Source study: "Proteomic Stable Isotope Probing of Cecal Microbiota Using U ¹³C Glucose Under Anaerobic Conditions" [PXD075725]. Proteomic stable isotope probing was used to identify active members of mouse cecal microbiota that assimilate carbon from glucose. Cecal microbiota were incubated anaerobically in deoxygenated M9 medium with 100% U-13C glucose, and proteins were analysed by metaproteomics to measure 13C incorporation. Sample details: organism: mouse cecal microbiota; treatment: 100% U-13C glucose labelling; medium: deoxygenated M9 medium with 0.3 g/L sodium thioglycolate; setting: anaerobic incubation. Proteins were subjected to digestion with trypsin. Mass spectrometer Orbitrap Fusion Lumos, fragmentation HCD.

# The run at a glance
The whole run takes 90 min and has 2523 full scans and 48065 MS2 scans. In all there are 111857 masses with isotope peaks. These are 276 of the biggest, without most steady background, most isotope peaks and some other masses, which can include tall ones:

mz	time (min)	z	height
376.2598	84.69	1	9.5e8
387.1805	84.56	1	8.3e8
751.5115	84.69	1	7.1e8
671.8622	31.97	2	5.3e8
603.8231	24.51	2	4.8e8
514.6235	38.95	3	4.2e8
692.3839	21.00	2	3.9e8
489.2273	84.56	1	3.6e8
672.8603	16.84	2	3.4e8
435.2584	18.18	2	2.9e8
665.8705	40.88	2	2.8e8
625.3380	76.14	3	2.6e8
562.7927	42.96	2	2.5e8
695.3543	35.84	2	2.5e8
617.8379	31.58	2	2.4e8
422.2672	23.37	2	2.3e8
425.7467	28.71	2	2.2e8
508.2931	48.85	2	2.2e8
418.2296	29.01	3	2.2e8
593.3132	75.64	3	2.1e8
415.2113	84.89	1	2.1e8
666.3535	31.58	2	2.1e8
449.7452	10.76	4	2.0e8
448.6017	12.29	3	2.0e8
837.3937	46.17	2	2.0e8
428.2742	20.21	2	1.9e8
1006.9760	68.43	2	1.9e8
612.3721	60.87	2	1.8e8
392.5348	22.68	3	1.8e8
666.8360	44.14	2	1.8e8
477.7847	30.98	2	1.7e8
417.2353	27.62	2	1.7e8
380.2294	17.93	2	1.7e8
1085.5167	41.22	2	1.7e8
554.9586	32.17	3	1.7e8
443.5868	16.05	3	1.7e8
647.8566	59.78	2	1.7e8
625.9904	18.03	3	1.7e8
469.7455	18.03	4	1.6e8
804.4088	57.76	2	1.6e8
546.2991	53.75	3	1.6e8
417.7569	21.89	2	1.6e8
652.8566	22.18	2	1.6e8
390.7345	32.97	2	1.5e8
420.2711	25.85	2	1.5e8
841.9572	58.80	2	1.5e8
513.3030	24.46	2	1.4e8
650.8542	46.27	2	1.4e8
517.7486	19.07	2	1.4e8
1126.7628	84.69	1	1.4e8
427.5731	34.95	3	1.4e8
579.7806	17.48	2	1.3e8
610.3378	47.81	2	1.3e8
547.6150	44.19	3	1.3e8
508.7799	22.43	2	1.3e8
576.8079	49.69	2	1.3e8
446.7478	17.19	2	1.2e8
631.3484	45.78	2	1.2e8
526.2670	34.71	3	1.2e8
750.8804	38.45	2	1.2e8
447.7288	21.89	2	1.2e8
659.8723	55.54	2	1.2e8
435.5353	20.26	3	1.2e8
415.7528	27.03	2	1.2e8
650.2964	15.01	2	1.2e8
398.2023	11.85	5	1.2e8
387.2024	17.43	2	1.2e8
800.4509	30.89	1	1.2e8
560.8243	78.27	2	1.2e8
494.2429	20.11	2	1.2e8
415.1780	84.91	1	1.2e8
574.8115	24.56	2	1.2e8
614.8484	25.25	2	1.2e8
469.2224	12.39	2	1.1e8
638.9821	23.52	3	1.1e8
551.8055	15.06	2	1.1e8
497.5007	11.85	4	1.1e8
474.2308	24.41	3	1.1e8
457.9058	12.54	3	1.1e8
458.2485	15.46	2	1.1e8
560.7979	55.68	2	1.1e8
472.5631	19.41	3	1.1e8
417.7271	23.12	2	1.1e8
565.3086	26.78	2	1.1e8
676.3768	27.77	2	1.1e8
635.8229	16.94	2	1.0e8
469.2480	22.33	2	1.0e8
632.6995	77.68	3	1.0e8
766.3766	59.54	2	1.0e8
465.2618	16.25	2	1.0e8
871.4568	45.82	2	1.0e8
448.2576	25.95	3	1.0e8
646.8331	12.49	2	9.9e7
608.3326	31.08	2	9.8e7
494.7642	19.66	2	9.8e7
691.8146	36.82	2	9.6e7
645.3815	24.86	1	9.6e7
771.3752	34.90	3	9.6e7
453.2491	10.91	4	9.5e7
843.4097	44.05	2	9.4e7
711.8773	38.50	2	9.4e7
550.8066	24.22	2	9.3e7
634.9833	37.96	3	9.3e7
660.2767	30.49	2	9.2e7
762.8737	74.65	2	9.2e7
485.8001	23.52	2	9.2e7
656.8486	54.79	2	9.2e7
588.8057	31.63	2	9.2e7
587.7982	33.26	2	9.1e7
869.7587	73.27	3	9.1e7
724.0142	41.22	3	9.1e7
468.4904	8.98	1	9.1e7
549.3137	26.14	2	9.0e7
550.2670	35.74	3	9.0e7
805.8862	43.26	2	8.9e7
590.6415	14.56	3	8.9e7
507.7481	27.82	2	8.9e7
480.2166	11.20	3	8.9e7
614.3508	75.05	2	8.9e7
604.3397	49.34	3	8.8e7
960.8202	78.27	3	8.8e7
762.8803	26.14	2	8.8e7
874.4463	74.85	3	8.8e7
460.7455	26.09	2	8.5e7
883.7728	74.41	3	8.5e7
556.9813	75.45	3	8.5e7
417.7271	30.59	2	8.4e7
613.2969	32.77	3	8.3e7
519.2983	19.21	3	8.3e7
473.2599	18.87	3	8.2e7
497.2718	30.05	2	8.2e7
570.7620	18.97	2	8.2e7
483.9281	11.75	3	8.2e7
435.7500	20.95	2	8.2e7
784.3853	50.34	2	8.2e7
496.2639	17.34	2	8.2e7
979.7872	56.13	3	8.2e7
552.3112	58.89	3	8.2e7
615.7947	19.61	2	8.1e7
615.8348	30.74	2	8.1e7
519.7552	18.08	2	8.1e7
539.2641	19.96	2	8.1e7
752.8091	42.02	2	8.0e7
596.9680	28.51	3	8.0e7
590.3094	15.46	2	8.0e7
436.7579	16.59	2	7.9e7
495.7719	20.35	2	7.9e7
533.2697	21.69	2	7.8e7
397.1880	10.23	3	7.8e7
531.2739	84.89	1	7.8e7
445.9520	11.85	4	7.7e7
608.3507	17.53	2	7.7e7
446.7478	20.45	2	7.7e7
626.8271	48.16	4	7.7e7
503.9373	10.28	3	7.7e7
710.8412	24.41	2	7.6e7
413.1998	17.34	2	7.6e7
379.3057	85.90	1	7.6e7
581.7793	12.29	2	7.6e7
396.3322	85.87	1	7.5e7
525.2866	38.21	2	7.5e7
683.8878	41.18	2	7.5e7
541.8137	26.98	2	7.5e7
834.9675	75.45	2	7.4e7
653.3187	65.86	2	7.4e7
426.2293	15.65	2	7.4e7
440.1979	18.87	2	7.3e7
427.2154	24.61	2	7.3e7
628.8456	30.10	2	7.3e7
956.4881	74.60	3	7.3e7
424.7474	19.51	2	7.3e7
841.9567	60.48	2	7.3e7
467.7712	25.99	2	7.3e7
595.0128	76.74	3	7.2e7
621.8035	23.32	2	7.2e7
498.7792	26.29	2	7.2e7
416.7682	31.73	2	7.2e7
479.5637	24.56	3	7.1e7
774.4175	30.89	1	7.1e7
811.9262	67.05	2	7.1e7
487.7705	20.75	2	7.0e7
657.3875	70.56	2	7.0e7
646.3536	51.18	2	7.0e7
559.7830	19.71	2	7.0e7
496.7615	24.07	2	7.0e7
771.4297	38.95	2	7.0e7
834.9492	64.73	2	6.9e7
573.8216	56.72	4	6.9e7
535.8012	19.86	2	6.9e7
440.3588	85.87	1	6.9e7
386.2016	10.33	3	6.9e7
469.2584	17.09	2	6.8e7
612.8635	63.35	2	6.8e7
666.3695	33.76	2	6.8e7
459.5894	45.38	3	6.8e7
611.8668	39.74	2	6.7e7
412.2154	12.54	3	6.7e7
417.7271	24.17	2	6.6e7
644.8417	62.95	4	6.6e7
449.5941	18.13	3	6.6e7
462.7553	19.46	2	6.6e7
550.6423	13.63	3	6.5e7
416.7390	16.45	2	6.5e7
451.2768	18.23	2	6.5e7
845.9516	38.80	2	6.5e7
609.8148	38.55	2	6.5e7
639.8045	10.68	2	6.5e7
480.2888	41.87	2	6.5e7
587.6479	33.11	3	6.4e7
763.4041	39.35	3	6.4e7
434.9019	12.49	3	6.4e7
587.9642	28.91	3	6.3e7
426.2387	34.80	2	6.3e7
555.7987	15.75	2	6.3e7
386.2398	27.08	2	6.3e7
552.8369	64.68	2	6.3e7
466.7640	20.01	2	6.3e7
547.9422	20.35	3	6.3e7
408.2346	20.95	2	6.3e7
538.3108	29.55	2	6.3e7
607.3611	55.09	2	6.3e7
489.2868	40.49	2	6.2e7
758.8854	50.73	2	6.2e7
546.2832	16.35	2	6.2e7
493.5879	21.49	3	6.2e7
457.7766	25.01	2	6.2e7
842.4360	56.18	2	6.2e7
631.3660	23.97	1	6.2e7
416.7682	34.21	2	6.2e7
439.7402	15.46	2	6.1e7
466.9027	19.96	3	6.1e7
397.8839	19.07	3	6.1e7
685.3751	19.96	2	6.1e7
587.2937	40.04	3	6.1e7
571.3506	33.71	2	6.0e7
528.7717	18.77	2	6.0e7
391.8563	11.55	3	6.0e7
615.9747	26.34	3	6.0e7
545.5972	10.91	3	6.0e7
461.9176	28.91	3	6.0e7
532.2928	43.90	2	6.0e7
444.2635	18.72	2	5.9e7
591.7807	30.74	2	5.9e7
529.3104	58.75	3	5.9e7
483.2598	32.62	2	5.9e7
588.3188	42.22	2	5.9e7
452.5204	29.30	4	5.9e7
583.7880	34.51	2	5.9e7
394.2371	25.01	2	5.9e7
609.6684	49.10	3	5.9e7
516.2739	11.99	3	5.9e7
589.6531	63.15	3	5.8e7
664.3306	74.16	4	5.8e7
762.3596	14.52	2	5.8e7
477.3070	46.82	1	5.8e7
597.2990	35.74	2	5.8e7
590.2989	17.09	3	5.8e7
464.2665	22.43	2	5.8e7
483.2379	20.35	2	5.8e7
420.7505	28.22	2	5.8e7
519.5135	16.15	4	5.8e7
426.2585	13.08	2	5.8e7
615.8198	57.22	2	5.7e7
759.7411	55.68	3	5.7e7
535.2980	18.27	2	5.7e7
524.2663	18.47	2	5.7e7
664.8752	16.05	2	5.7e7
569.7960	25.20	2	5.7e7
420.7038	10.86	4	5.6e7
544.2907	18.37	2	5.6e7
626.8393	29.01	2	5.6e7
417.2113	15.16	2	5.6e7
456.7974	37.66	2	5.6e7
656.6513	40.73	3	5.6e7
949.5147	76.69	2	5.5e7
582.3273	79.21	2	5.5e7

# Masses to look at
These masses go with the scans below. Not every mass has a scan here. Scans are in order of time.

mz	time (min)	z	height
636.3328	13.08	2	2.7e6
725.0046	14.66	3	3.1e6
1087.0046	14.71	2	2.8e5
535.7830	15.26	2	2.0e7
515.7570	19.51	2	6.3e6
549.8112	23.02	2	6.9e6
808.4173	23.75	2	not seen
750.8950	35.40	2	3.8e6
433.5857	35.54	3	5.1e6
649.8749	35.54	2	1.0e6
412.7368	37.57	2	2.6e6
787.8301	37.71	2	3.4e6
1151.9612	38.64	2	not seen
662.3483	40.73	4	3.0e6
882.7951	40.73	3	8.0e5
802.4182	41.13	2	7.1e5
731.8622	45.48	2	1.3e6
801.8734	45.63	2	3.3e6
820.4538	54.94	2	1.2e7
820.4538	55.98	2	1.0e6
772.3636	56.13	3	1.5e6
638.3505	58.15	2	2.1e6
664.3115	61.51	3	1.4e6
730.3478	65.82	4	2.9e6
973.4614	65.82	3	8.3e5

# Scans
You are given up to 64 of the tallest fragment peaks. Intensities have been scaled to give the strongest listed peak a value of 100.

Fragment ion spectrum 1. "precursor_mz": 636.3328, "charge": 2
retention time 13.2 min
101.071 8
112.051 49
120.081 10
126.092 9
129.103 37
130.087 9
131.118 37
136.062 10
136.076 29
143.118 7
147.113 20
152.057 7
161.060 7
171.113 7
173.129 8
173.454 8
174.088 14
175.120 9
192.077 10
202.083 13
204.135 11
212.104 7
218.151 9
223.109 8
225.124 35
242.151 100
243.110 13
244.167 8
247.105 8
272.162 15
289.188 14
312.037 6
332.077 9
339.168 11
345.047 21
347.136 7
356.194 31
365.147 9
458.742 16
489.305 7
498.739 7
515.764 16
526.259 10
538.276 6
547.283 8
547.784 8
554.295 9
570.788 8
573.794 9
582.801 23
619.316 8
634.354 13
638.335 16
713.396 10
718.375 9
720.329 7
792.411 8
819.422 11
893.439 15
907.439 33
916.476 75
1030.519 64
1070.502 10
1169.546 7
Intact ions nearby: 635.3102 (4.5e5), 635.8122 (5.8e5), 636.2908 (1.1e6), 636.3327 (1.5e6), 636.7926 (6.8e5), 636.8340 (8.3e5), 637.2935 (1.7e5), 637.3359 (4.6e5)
Best hit: LQNPTNDTVAAK [99%]
Peak identities: 242.151 b(2) | 916.476 y(9) | 1030.519 y(10) | 129.103 y(1)-H2O | 225.124 b(2)-NH3 | 356.194 b(3) | 147.113 y(1) | 458.742 y(9)^2+ | 515.764 y(10)^2+ | 272.162 y(3)-NH3 | 289.188 y(3) | 243.110 internal QN | 819.422 y(8) | 339.168 b(3)-NH3 | 554.295 b(5) | 218.151 y(2) | 718.375 y(7) | 130.087 y(1)-NH3 | 570.788 y(11)-H2O^2+ | 101.071 Q immonium | 143.118 internal VA-CO | 171.113 internal VA | 212.104 internal NP | 489.305 y(5)

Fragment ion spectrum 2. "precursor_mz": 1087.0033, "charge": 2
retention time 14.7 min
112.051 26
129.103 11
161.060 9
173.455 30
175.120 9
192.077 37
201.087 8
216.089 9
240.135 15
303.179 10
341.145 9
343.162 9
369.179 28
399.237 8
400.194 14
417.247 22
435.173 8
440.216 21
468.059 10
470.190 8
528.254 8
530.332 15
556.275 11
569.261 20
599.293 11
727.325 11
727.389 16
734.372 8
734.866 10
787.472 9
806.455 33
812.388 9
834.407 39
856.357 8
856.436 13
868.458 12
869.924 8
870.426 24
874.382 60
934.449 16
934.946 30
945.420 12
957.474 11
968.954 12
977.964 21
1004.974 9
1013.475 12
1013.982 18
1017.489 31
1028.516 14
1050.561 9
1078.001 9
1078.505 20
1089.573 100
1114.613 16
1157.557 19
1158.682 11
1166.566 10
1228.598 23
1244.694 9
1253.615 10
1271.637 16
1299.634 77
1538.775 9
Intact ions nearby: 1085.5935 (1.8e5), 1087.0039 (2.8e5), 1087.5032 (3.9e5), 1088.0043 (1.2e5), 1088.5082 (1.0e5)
Best hit: RNEGAAKETAEAAPAAEAESAE [99%]
Peak identities: 1299.634 b(13) | 874.382 y(9) | 834.407 b(17)^2+ | 934.946 b(19)^2+ isotope | 369.179 internal EAAP | 1228.598 b(12) | 977.964 b(20)^2+ | 440.216 internal PAAEA | 1078.505 p-NH3^2+ | 569.261 internal PAAEAE | 1157.557 b(11) | 1013.982 b(21)^2+ isotope | 727.389 b(7) | 1271.637 a(13) | 934.449 b(19)^2+ | 240.135 internal AAP | 1028.516 b(10) | 400.194 b(3) | 856.436 b(8) | 945.420 y(10) | 968.954 b(20)-H2O^2+ | 1013.475 b(21)^2+ | 599.293 b(6) | 957.474 b(9) | 1004.974 b(21)-NH3^2+ | 1078.001 p-H2O^2+ | 1538.775 b(16) | 343.162 internal AEAA | 869.924 b(18)^2+ | 528.254 b(5) | 435.173 y(4) | 734.372 b(15)^2+ | 201.087 y(2)-H2O

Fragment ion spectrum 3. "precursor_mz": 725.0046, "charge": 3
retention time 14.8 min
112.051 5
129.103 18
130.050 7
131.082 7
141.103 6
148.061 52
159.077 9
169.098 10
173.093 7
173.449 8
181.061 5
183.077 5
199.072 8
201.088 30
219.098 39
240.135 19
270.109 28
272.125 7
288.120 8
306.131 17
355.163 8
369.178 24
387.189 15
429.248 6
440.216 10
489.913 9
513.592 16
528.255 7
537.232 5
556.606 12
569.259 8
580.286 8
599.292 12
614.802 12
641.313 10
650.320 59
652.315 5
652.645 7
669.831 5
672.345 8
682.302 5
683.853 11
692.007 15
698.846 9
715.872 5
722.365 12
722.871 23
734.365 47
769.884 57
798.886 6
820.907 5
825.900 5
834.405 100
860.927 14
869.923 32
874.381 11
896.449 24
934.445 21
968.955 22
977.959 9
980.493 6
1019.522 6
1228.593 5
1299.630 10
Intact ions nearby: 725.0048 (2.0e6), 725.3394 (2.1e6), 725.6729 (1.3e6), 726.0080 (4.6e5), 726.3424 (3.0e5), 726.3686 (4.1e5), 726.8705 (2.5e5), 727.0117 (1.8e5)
The same neutral mass as scan 2, at another charge and at about the same time. Recurring here: scan 2's b(12), b(13), b(15)^2+, b(17)^2+, b(18)^2+, b(19)^2+, b(20)^2+ and y(9).
Best hit: RNEGAAKETAEAAPAAEAESAE [99%]
Peak identities: 834.405 b(17)^2+ | 650.320 b(13)^2+ | 769.884 b(16)^2+ | 148.061 y(1) | 734.365 b(15)^2+ | 219.098 y(2) | 869.923 b(18)^2+ | 201.088 y(2)-H2O | 369.178 internal EAAP | 968.955 b(20)-H2O^2+ | 934.445 b(19)^2+ | 240.135 internal AAP | 306.131 y(3) | 599.292 b(6) | 614.802 b(12)^2+ | 874.381 y(9) | 1299.630 b(13) | 440.216 internal PAAEA | 641.313 b(13)-H2O^2+ | 169.098 internal AP | 698.846 b(14)^2+ | 977.959 b(20)^2+ | 159.077 internal SA | 288.120 y(3)-H2O | 569.259 internal PAAEAE | 130.050 y(1)-H2O | 131.082 internal SA-CO | 528.255 b(5) | 173.093 internal TA | 272.125 internal AEA | 141.103 internal AP-CO | 825.900 b(17)-NH3^2+ | 1228.593 b(12)

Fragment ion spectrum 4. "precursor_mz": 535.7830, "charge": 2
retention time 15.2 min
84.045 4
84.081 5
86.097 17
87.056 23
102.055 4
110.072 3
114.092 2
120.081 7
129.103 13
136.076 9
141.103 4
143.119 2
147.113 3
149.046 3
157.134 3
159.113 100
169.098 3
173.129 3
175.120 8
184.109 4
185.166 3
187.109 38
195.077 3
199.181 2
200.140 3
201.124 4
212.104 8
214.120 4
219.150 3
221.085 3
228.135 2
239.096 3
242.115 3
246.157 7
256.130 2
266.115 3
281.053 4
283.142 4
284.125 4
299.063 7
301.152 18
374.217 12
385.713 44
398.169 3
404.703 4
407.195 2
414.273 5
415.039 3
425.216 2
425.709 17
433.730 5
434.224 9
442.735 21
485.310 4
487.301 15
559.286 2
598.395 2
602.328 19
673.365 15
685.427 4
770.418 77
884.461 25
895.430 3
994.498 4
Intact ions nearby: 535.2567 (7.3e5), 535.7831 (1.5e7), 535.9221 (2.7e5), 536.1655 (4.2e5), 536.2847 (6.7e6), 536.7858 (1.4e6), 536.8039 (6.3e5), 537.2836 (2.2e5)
Best hit: SVNPADIQAR [99%]
Peak identities: 159.113 a(2) | 770.418 y(7) | 385.713 y(7)^2+ | 187.109 b(2) | 884.461 y(8) | 87.056 N immonium | 442.735 y(8)^2+ | 602.328 y(5) | 301.152 b(3) | 86.097 L/I immonium | 673.365 y(6) | 487.301 y(4) | 374.217 y(3) | 434.224 y(8)-NH3^2+ | 212.104 internal NP | 175.120 y(1) | 246.157 y(2) | 433.730 y(8)-H2O^2+ | 84.045 Q-NH3 immonium | 284.125 b(3)-NH3 | 184.109 internal NP-CO | 283.142 b(3)-H2O | 214.120 internal VN | 169.098 b(2)-H2O | 398.169 internal NPAD

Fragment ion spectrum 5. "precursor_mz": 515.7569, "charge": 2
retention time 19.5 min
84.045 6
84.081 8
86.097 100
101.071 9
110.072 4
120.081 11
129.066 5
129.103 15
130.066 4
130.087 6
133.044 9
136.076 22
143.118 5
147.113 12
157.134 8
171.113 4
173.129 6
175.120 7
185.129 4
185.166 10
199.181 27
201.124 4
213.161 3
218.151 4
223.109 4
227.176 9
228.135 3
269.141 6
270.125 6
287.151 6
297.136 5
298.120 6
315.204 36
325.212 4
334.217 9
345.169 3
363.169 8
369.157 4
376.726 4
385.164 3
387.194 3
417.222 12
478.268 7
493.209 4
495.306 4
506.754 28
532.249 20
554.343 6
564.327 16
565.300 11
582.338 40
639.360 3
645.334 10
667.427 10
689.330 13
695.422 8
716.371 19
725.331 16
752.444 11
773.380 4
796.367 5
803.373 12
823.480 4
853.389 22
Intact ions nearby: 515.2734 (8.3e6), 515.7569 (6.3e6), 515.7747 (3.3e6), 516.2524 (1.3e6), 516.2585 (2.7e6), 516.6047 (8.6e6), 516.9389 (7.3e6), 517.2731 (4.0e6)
Best hit: QWAIDNGAR [99%]
Peak identities: 86.097 L/I immonium | 506.754 p-H2O^2+ | 532.249 y(5) | 716.371 y(7) | 417.222 y(4) | 645.334 y(6) | 101.071 a(1) | 175.120 y(1) | 287.151 a(2) | 84.045 Q-NH3 immonium | 298.120 b(2)-NH3 | 297.136 b(2)-H2O | 369.157 b(3)-NH3
Looks chimeric with: LRAPGSIGAC(cam)SYPAK, 3+, precursor 516.60. Ions: 147.113 y(1) | 218.151 y(2) | 315.204 y(3) | 478.268 y(4) | 495.306 b(5) | 565.300 y(5) | 582.338 b(6) | 695.422 b(7) | 725.331 y(6) | 752.444 b(8) | 796.367 y(7) | 823.480 b(9) | 853.389 y(8)

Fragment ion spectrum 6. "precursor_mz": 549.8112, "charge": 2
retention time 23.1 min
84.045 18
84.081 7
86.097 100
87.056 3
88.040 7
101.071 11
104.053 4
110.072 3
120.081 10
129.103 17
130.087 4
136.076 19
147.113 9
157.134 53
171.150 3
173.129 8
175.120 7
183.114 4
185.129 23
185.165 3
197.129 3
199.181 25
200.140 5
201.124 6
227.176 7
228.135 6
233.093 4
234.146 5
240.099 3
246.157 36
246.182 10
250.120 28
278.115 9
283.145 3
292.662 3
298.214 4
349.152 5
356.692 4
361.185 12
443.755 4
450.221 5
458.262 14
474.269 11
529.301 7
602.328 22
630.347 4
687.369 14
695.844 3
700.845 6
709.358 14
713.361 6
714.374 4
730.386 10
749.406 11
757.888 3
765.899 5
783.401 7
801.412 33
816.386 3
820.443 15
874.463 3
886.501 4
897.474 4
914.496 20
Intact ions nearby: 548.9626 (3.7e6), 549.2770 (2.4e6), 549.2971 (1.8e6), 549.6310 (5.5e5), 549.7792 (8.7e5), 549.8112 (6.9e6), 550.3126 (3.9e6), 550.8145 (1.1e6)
Best hit: AILNGTAPDVK [99%]
Peak identities: 86.097 L/I immonium | 157.134 a(2) | 801.412 y(8) | 185.129 b(2) | 914.496 y(9) | 129.103 y(1)-H2O | 458.262 y(4) | 687.369 y(7) | 246.182 y(2) | 147.113 y(1) | 529.301 y(5) | 88.040 D immonium | 84.081 K-NH3 immonium | 783.401 y(8)-H2O | 228.135 internal LN | 200.140 internal LN-CO | 130.087 y(1)-NH3 | 298.214 b(3) | 897.474 y(9)-NH3 | 630.347 y(6) | 87.056 N immonium
Looks chimeric with: IISRDESLQQIDAR, 3+, precursor 548.63. Ions: 175.120 y(1) | 227.176 b(2) | 246.157 y(2) | 361.185 y(3) | 474.269 y(4) | 602.328 y(5) | 730.386 y(6)

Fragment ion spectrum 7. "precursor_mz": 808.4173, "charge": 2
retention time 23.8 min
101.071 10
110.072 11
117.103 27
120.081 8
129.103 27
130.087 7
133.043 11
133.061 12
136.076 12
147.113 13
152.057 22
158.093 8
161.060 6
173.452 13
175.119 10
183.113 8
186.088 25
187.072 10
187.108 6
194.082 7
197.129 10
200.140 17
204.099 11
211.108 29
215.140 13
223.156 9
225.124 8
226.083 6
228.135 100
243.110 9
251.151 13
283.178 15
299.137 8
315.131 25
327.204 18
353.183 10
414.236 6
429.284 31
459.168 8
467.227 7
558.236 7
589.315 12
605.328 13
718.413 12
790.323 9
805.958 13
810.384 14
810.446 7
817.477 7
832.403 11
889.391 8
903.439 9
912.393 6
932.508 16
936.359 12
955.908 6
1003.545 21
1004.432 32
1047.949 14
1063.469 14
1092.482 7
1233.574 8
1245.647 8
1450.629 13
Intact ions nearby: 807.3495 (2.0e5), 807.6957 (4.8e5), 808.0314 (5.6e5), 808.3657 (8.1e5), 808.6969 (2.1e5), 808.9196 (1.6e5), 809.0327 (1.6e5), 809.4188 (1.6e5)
Best hit: ELQNQADVINTTAAK [99%]
Peak identities: 129.103 y(1)-H2O | 1003.545 y(10) | 200.140 y(2)-H2O | 932.508 y(9) | 605.328 y(6) | 215.140 a(2) | 147.113 y(1) | 718.413 y(7) | 353.183 b(3)-H2O | 101.071 Q immonium | 1245.647 y(12) | 225.124 b(2)-H2O | 467.227 b(4)-H2O | 817.477 y(8) | 130.087 y(1)-NH3

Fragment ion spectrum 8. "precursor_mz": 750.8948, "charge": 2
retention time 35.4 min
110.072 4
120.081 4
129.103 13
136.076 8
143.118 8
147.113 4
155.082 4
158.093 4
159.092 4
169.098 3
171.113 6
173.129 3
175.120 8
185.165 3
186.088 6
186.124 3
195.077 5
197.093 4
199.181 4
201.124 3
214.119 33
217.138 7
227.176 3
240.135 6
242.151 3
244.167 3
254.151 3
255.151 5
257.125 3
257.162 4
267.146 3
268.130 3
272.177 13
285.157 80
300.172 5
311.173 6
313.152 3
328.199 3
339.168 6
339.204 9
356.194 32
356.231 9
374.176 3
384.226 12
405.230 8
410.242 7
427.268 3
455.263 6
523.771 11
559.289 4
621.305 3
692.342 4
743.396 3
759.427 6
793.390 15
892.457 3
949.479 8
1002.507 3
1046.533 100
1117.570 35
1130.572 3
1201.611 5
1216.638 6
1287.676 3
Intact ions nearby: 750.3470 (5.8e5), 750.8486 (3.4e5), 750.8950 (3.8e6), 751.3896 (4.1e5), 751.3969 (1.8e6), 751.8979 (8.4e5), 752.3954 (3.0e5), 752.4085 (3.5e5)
Best hit: VNAVAPGVTATDMVR [99%]
Peak identities: 1046.533 y(10) | 285.157 b(3) | 1117.570 y(11) | 214.119 b(2) | 356.194 internal NAVA | 793.390 y(7) | 384.226 b(4) | 523.771 y(10)^2+ | 339.204 internal AVAP | 356.231 a(4) | 949.479 y(9) | 175.120 y(1) | 405.230 y(3) | 143.118 internal AV-CO | 186.088 internal NA | 1216.638 y(12) | 455.263 b(5) | 171.113 internal AV | 158.093 y(1)-NH3 | 692.342 y(6) | 197.093 b(2)-NH3 | 559.289 y(11)^2+ | 257.162 a(3) | 155.082 internal PG | 242.151 internal AVA | 267.146 b(3)-H2O | 427.268 a(5) | 1287.676 y(13) | 169.098 internal AP | 186.124 a(2) | 201.124 internal VT | 892.457 y(8) | 254.151 internal PGV | 268.130 b(3)-NH3 | 621.305 y(5) | 173.129 internal VT-CO

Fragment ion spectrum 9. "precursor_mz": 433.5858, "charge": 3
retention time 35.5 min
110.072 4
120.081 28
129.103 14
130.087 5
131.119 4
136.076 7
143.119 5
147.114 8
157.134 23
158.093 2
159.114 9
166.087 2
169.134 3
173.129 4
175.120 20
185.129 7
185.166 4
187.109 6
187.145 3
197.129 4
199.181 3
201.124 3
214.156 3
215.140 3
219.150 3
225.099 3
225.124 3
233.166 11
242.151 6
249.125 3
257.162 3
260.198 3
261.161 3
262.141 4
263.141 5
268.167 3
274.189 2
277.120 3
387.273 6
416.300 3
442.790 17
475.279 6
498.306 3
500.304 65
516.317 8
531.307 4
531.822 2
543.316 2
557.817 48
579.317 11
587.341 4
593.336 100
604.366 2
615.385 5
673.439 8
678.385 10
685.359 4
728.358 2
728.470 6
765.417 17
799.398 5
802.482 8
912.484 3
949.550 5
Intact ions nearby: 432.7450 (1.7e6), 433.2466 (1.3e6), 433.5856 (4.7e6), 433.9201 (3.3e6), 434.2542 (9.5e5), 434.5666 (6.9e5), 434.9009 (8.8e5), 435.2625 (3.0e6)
Best hit: LADDRIVEIVR [99%]
Peak identities: 593.336 y(10)^2+ | 500.304 y(8)^2+ | 557.817 y(9)^2+ | 157.134 a(2) | 175.120 y(1) | 442.790 y(7)^2+ | 516.317 y(4) | 185.129 b(2) | 387.273 y(3) | 728.470 y(6) | 615.385 y(5) | 257.162 y(2)-NH3 | 912.484 b(8) | 498.306 y(4)-H2O | 158.093 y(1)-NH3 | 274.189 y(2)

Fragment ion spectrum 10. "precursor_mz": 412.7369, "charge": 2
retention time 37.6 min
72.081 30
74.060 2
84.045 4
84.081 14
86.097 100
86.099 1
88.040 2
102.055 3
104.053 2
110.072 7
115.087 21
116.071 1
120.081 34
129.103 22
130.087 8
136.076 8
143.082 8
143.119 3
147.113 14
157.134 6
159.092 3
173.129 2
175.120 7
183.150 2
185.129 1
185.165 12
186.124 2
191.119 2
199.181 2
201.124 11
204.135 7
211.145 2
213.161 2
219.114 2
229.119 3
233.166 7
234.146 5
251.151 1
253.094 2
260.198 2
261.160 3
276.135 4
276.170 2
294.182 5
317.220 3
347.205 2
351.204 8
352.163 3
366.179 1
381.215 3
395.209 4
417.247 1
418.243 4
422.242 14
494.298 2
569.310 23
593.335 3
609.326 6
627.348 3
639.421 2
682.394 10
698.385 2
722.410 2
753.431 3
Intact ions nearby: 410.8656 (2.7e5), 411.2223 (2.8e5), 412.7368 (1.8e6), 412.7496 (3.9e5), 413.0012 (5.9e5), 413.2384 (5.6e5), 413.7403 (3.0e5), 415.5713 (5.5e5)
Best hit: AAIFAGFK [99%]
Peak identities: 86.097 L/I immonium | 120.081 F immonium | 569.310 y(5) | 129.103 y(1)-H2O | 115.087 a(2) | 84.081 K-NH3 immonium | 422.242 y(4) | 147.113 y(1) | 682.394 y(6) | 143.082 b(2) | 351.204 y(3) | 130.087 y(1)-NH3 | 233.166 internal IF-CO | 157.134 internal AI-CO | 294.182 y(2) | 276.135 internal FAG | 753.431 y(7) | 261.160 internal IF | 219.114 internal FA | 276.170 y(2)-H2O | 191.119 internal FA-CO | 185.129 internal AI

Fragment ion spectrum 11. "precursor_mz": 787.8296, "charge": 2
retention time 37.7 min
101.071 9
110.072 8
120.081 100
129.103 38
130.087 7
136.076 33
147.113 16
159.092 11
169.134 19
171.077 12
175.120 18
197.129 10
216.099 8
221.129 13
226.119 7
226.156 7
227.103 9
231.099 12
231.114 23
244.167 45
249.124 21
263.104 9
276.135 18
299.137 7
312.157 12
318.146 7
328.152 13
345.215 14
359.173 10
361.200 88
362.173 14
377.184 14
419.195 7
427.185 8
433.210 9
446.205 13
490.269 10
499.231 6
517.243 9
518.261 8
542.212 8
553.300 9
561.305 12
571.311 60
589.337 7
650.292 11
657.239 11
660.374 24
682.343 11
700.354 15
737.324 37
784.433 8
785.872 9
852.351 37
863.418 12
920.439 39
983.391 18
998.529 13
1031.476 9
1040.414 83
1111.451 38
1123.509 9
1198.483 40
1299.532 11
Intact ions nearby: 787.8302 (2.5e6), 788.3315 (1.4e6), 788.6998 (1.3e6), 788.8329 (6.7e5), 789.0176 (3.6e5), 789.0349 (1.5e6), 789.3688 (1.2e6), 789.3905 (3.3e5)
Best hit: unknown
Several fragments fit a peptide of similar m/z: VKDFVAPVDDDDQGYEPETPK, 3+, precursor 788.70. Ions: 147.113 y(1) | 244.167 y(2) | 345.215 y(3) | 490.269 b(4) | 571.311 y(5) | 589.337 b(5) | 660.374 b(6) | 700.354 y(6) | 863.418 y(7) | 920.439 y(8)

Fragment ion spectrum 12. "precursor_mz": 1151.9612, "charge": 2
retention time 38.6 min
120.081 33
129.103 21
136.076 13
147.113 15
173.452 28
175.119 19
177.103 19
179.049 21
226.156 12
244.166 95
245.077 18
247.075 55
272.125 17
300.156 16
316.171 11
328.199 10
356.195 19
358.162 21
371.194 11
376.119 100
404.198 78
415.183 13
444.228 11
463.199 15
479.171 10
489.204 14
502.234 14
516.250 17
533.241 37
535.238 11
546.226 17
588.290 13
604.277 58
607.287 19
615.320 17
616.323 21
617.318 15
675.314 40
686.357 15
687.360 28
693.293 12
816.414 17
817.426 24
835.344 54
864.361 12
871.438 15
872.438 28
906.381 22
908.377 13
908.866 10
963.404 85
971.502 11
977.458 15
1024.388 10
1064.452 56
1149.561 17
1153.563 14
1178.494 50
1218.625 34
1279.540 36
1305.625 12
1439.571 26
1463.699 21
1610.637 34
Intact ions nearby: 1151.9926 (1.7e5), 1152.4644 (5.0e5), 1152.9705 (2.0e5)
Best hit: MDELGFGNC(cam)TNTGAC(cam)AAEC(cam)PK [99%]
Peak identities: 376.119 b(3) | 244.166 y(2) | 963.404 y(9) | 404.198 y(3) | 604.277 y(5) | 1064.452 y(10) | 247.075 b(2) | 835.344 y(7) | 1178.494 y(11) | 675.314 y(6) | 533.241 y(4) | 1279.540 y(12) | 1610.637 y(15) | 120.081 F immonium | 1439.571 y(13) | 906.381 y(8) | 358.162 internal DEL | 129.103 y(1)-H2O | 245.077 internal DE | 546.226 b(5) | 272.125 internal AAE | 300.156 internal ELG | 147.113 y(1) | 489.204 b(4) | 415.183 internal DELG | 693.293 b(6) | 864.361 b(8) | 226.156 y(2)-H2O | 1024.388 b(9) | 479.171 internal FGNC(cam)

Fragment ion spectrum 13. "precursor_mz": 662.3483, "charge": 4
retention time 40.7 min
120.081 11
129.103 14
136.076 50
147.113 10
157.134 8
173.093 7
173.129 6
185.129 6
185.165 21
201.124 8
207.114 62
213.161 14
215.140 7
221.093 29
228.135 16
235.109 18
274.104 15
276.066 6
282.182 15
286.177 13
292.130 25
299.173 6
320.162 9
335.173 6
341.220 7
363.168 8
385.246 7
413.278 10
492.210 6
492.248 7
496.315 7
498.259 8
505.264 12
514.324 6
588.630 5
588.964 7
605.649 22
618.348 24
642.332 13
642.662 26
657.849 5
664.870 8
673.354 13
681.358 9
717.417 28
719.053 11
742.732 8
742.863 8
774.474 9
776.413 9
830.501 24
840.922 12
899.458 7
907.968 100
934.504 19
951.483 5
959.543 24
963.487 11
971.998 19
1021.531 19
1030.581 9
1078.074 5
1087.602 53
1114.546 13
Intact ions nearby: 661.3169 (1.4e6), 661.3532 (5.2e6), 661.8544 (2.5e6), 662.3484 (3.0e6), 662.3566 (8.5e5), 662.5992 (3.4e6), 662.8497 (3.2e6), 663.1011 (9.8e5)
Best hit: YGVTAIVQPGGSIRDEDSIKVANEK [90%]
Peak identities: 907.968 y(17)^2+ | 136.076 Y immonium | 221.093 b(2) | 605.649 y(17)^3+ | 1021.531 y(19)^2+ | 971.998 y(18)^2+ | 129.103 y(1)-H2O | 286.177 internal TAI | 963.487 y(18)-NH3^2+ | 719.053 y(20)^3+ | 147.113 y(1) | 776.413 y(22)^3+ | 681.358 y(19)^3+ | 320.162 b(3) | 742.732 y(21)^3+ | 492.248 b(5) | 341.220 internal IVQ | 899.458 y(17)-NH3^2+ | 385.246 internal VTAI | 657.849 p-H2O^4+ | 1078.074 y(20)^2+
Looks chimeric with: AYGAELVLTEGAK, 2+, precursor 661.35. Ions: 235.109 b(2) | 292.130 b(3) | 363.168 b(4) | 492.210 b(5) | 505.264 y(5) | 618.348 y(6) | 717.417 y(7) | 830.501 y(8) | 959.543 y(9) | 1030.581 y(10) | 1087.602 y(11)

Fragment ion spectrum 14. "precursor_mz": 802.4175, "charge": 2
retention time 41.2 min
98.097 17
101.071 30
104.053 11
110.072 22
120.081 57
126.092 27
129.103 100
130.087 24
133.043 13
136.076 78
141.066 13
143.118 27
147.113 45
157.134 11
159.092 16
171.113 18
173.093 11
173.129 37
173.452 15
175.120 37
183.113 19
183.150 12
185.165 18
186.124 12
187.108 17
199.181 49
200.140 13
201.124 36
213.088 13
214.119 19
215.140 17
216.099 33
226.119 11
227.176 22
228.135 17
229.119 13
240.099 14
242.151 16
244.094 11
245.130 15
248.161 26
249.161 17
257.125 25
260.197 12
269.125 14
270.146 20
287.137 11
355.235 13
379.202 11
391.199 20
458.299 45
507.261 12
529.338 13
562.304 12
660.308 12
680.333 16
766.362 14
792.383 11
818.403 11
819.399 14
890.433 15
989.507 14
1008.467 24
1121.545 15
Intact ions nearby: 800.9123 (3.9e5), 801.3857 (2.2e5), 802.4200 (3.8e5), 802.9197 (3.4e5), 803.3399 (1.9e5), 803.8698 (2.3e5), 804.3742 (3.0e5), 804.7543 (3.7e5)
Best hit: LIQQLNQMQQMTK [99%]
Peak identities: 129.103 y(1)-H2O | 199.181 a(2) | 147.113 y(1) | 101.071 Q immonium | 248.161 y(2) | 1008.467 y(8) | 130.087 y(1)-NH3 | 227.176 b(2) | 680.333 y(11)-H2O^2+ | 1121.545 y(9) | 766.362 y(6) | 355.235 b(3) | 507.261 y(4) | 104.053 M immonium | 379.202 y(3)

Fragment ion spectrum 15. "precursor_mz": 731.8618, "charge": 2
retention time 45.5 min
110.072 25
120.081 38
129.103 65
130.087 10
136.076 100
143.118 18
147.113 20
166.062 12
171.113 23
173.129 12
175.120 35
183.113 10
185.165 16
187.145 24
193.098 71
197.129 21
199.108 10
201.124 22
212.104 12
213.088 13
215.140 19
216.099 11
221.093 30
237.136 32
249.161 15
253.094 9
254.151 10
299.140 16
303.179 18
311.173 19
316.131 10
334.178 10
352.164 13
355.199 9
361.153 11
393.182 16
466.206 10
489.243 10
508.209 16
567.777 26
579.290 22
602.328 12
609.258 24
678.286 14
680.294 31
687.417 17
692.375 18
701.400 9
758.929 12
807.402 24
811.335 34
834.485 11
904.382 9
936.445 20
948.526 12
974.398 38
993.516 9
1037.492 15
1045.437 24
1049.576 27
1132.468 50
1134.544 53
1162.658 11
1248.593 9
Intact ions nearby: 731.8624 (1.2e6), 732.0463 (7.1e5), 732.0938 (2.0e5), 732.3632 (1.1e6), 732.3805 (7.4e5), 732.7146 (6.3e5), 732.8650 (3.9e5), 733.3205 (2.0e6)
Best hit: unidentified

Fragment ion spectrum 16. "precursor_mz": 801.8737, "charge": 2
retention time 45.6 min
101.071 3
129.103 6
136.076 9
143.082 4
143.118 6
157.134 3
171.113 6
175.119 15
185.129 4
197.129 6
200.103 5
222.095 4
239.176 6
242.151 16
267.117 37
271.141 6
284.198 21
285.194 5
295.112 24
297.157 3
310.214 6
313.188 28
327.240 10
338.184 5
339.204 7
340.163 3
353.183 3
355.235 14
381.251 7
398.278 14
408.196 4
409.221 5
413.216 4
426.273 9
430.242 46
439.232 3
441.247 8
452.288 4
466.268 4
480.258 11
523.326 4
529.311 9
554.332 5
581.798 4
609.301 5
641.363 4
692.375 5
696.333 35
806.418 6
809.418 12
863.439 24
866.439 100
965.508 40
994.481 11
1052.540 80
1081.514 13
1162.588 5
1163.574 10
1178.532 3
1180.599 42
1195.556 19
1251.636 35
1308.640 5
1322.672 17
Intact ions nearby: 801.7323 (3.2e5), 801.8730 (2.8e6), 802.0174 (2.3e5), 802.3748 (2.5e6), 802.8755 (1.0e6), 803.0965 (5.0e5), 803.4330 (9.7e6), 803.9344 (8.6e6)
Best hit: MYINSMGNYVPSAR [99%]
Peak identities: 430.242 y(4) | 267.117 a(2) | 295.112 b(2) | 863.439 y(8) | 1195.556 y(11) | 175.119 y(1) | 1081.514 y(10) | 994.481 y(9) | 529.311 y(5) | 136.076 Y immonium | 806.418 y(7) | 692.375 y(6) | 1308.640 y(12) | 413.216 y(4)-NH3 | 408.196 b(3) | 1178.532 y(11)-NH3

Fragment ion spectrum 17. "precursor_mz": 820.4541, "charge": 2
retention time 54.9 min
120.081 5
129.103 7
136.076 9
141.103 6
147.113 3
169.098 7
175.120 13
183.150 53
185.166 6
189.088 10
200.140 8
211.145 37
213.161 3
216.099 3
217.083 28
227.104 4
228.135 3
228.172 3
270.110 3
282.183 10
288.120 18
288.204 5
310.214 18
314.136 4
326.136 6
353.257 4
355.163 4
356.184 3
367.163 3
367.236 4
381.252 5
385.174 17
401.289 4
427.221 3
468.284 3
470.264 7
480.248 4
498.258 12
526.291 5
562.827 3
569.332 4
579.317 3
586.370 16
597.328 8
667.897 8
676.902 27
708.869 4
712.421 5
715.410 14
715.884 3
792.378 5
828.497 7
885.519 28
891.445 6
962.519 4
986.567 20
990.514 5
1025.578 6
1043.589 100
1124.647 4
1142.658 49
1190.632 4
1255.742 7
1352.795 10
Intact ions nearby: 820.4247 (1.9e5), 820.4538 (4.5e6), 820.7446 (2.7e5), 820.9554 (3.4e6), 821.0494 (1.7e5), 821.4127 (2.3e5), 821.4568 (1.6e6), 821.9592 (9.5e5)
Best hit: SEAPIVGTGLEGQLIR [50%] or SEAPIVGTGIEGQLIR [50%]
The sequence fits with Ile and with Leu.
Peak identities under the best match: 1043.589 y(10) | 183.150 internal PI-CO | 1142.658 y(11) | 211.145 internal PI | 217.083 b(2) | 885.519 y(8) | 676.902 y(13)^2+ | 986.567 y(9) | 288.120 b(3) | 310.214 internal PIV | 385.174 b(4) | 586.370 y(5) | 715.410 y(6) | 175.120 y(1) | 498.258 b(5) | 282.183 internal API | 189.088 a(2) | 1352.795 y(13) | 597.328 b(6) | 667.897 y(13)-H2O^2+ | 169.098 internal AP | 1255.742 y(12) | 470.264 a(5) | 828.497 y(7) | 1025.578 y(10)-H2O | 185.166 internal IV-CO | 141.103 internal AP-CO | 288.204 y(2) | 381.252 internal APIV | 712.421 y(14)^2+ | 401.289 y(3) | 1124.647 y(11)-H2O | 367.236 internal PIVG | 480.248 b(5)-H2O | 569.332 a(6) | 579.317 b(6)-H2O | 468.284 internal PIVGT | 270.110 b(3)-H2O | 562.827 y(11)-H2O^2+ | 216.099 internal GTG | 367.163 b(4)-H2O | 213.161 internal IV

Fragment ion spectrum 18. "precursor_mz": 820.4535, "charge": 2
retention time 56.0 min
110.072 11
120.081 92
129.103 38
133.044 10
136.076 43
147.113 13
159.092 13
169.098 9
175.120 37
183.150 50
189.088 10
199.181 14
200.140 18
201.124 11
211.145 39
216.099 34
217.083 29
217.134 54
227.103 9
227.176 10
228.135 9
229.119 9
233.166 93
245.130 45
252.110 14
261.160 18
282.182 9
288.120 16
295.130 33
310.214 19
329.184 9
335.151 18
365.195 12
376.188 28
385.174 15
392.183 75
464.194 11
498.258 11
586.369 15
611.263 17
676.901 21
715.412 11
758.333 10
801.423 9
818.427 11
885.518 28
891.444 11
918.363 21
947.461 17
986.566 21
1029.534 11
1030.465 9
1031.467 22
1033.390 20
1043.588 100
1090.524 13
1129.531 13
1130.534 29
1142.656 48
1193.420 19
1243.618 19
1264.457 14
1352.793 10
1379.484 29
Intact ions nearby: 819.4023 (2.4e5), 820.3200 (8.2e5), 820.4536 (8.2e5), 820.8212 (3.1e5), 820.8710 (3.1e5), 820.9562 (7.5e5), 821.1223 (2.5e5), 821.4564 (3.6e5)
Best hit: SEAPIVGTGLEGQLIR [50%] or SEAPIVGTGIEGQLIR [50%]
The sequence fits with Ile and with Leu.
Peak identities under the best match: 1043.588 y(10) | 1142.656 y(11) | 175.120 y(1) | 216.099 internal GTG | 217.083 b(2) | 885.518 y(8) | 676.901 y(13)^2+ | 986.566 y(9) | 310.214 internal PIV | 288.120 b(3) | 385.174 b(4) | 586.369 y(5) | 498.258 b(5) | 715.412 y(6) | 189.088 a(2) | 1352.793 y(13) | 282.182 internal API | 329.184 internal GTGL

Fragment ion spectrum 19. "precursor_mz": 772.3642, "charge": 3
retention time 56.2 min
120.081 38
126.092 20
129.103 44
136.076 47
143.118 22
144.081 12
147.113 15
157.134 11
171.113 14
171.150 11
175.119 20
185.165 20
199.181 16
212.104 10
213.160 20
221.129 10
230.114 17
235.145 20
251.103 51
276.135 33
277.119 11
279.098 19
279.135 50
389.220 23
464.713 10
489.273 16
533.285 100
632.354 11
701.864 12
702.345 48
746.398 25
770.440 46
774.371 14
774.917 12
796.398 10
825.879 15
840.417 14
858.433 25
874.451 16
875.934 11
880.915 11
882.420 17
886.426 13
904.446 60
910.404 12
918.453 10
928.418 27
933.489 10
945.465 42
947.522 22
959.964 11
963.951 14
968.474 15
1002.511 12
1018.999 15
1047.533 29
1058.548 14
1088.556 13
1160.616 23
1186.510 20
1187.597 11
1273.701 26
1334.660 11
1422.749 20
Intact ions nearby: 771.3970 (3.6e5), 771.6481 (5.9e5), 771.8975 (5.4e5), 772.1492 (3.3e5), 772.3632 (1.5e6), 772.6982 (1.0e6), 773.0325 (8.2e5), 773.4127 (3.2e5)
Best hit: DYTQGANYSAGVAEEIDKEVR [90%]
Peak identities: 904.446 y(17)^2+ | 251.103 a(2) | 136.076 Y immonium | 175.119 y(1) | 279.098 b(2) | 968.474 y(18)^2+ | 1018.999 y(19)^2+ | 840.417 y(15)^2+ | 1088.556 y(9) | 701.864 y(13)^2+ | 959.964 y(18)-NH3^2+ | 875.934 y(16)^2+

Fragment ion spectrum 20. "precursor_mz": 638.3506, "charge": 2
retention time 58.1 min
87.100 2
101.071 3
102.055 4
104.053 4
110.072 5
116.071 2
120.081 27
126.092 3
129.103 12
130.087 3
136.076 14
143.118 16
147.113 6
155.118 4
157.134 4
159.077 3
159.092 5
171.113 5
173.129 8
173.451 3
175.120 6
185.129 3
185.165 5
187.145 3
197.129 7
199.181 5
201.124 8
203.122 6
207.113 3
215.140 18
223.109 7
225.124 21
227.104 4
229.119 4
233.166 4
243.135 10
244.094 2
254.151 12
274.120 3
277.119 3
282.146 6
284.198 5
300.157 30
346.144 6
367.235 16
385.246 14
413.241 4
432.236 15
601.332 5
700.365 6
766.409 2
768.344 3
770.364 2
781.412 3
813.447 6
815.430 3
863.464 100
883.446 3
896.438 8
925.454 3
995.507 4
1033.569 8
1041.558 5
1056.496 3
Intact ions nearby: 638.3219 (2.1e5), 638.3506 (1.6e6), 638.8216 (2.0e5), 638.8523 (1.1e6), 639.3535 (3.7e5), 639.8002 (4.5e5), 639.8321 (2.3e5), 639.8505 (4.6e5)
Best hit: ELGIPEYLVSR [99%]
Peak identities: 863.464 y(7) | 300.157 b(3) | 225.124 b(2)-H2O | 215.140 a(2) | 143.118 internal LG-CO | 432.236 y(7)^2+ | 136.076 Y immonium | 385.246 a(4) | 243.135 b(2) | 1033.569 y(9) | 175.120 y(1) | 282.146 b(3)-H2O | 284.198 internal LGI | 171.113 internal LG | 227.104 internal PE | 102.055 a(1) | 413.241 b(4) | 766.409 y(6)

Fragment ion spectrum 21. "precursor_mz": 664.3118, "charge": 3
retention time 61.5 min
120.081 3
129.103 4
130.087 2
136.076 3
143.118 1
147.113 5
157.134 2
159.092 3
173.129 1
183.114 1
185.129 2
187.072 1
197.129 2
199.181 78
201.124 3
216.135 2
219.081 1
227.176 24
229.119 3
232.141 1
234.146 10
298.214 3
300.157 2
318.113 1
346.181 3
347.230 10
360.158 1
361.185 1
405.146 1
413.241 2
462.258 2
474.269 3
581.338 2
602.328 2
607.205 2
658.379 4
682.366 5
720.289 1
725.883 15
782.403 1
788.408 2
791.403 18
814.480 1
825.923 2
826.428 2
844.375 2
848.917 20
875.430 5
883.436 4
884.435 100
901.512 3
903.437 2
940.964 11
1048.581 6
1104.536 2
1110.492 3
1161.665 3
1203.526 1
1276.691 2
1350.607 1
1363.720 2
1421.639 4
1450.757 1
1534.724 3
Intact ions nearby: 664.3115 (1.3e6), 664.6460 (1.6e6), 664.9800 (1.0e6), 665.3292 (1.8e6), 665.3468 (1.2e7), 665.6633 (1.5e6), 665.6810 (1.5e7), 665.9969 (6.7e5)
Best hit: NPNAHFYPFDWQIEGR [90%]
Peak identities: 474.269 y(4) | 159.092 W immonium | 136.076 Y immonium | 120.081 F immonium | 602.328 y(5) | 844.375 b(7) | 903.437 y(7) | 788.408 y(6) | 361.185 y(3) | 232.141 y(2) | 1203.526 b(10)

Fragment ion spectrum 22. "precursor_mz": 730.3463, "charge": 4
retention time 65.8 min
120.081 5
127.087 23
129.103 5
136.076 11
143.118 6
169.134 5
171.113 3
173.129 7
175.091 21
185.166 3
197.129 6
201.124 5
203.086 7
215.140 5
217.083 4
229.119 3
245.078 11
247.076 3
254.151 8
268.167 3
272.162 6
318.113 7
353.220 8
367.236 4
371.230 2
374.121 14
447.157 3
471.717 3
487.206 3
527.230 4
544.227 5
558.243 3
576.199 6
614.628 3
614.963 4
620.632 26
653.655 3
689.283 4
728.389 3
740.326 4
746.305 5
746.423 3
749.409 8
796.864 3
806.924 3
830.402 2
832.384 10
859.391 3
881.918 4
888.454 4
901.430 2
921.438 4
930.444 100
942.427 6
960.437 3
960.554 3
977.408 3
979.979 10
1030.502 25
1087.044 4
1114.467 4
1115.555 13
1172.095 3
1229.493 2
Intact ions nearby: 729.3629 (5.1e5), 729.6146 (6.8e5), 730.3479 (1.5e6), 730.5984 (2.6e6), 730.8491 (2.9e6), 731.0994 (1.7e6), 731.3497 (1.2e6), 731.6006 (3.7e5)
Best hit: AMDEELGITVPVALHLDHGTYEGC(cam)YK [99%]
Peak identities: 930.444 y(16)^2+ | 620.632 y(16)^3+ | 1030.502 y(18)^2+ | 175.091 a(2) | 374.121 internal DEE | 1115.555 y(20)^2+ | 245.078 internal DE | 136.076 Y immonium | 832.384 y(14)^2+ | 979.979 y(17)^2+ | 254.151 internal GIT-H2O | 318.113 b(3) | 173.129 internal TV-CO | 203.086 b(2) | 272.162 internal GIT | 143.118 internal LG-CO | 576.199 b(5) | 942.427 b(9)-H2O | 197.129 internal VP | 746.305 b(7) | 169.134 internal VP-CO | 129.103 y(1)-H2O | 215.140 internal IT | 201.124 internal TV | 881.918 y(15)^2+ | 921.438 y(16)-H2O^2+ | 689.283 b(6) | 1114.467 y(9) | 740.326 y(12)^2+ | 367.236 internal VPVA | 217.083 internal DE-CO | 1087.044 y(19)^2+ | 527.230 y(4) | 268.167 internal PVA | 653.655 y(17)^3+ | 796.864 y(13)^2+ | 487.206 internal DEEL | 859.391 b(8) | 447.157 b(4) | 1172.095 y(21)^2+ | 960.437 b(9) | 977.408 y(8) | 229.119 internal LD | 247.076 internal MD | 171.113 internal LG | 1229.493 y(10) | 371.230 internal GITV

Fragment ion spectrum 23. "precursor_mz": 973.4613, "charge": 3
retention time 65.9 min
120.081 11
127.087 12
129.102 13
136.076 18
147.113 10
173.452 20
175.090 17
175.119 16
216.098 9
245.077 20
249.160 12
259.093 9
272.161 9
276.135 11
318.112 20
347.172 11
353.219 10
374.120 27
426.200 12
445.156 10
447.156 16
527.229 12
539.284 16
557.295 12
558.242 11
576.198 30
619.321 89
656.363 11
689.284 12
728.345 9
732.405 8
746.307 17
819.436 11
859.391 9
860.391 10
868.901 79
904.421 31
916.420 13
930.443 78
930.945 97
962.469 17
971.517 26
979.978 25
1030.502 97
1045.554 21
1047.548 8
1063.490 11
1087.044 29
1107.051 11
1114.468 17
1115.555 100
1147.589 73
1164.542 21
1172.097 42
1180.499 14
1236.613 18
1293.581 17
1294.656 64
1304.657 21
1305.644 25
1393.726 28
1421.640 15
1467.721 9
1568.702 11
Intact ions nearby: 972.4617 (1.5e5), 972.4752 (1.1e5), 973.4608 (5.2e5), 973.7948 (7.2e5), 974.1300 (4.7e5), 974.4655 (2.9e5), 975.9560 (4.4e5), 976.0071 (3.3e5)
The same neutral mass as scan 22, at another charge and at about the same time. Recurring here: that scan's y(4), y(9), y(16)^2+, y(17)^2+, y(18)^2+, y(19)^2+, y(20)^2+ and y(21)^2+.
Best hit: AMDEELGITVPVALHLDHGTYEGC(cam)YK [90%]
Peak identities: 1115.555 y(20)^2+ | 1030.502 y(18)^2+ | 930.945 y(16)^2+ isotope | 930.443 y(16)^2+ | 1172.097 y(21)^2+ | 576.198 b(5) | 1087.044 y(19)^2+ | 374.120 internal DEE | 979.978 y(17)^2+ | 318.112 b(3) | 136.076 Y immonium | 1236.613 y(22)^2+ | 175.090 a(2) | 1114.468 y(9) | 746.307 b(7) | 447.156 b(4) | 129.102 y(1)-H2O | 689.284 b(6) | 527.229 y(4) | 1107.051 y(20)-NH3^2+ | 147.113 y(1) | 860.391 b(8) isotope | 859.391 b(8) | 272.161 internal GIT

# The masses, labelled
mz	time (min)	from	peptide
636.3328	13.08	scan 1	LQNPTNDTVAAK
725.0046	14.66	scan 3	RNEGAAKETAEAAPAAEAESAE
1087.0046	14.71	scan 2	RNEGAAKETAEAAPAAEAESAE
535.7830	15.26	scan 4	SVNPADIQAR
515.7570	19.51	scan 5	QWAIDNGAR
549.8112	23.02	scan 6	AILNGTAPDVK
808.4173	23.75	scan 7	ELQNQADVINTTAAK
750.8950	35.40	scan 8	VNAVAPGVTATDMVR
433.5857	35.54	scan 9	LADDRIVEIVR
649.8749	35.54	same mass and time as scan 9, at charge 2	LADDRIVEIVR
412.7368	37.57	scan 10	AAIFAGFK
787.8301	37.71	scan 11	unknown
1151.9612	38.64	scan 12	MDELGFGNC(cam)TNTGAC(cam)AAEC(cam)PK
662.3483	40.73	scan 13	YGVTAIVQPGGSIRDEDSIKVANEK
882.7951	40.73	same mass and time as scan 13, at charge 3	YGVTAIVQPGGSIRDEDSIKVANEK
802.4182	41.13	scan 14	LIQQLNQMQQMTK
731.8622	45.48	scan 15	unknown
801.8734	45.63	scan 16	MYINSMGNYVPSAR
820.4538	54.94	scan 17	SEAPIVGTGLEGQLIR (I or L uncertain)
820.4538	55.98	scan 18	SEAPIVGTGLEGQLIR (I or L uncertain)
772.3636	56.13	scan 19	DYTQGANYSAGVAEEIDKEVR
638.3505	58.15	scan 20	ELGIPEYLVSR
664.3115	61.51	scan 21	NPNAHFYPFDWQIEGR
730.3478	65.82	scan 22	AMDEELGITVPVALHLDHGTYEGC(cam)YK
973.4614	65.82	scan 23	AMDEELGITVPVALHLDHGTYEGC(cam)YK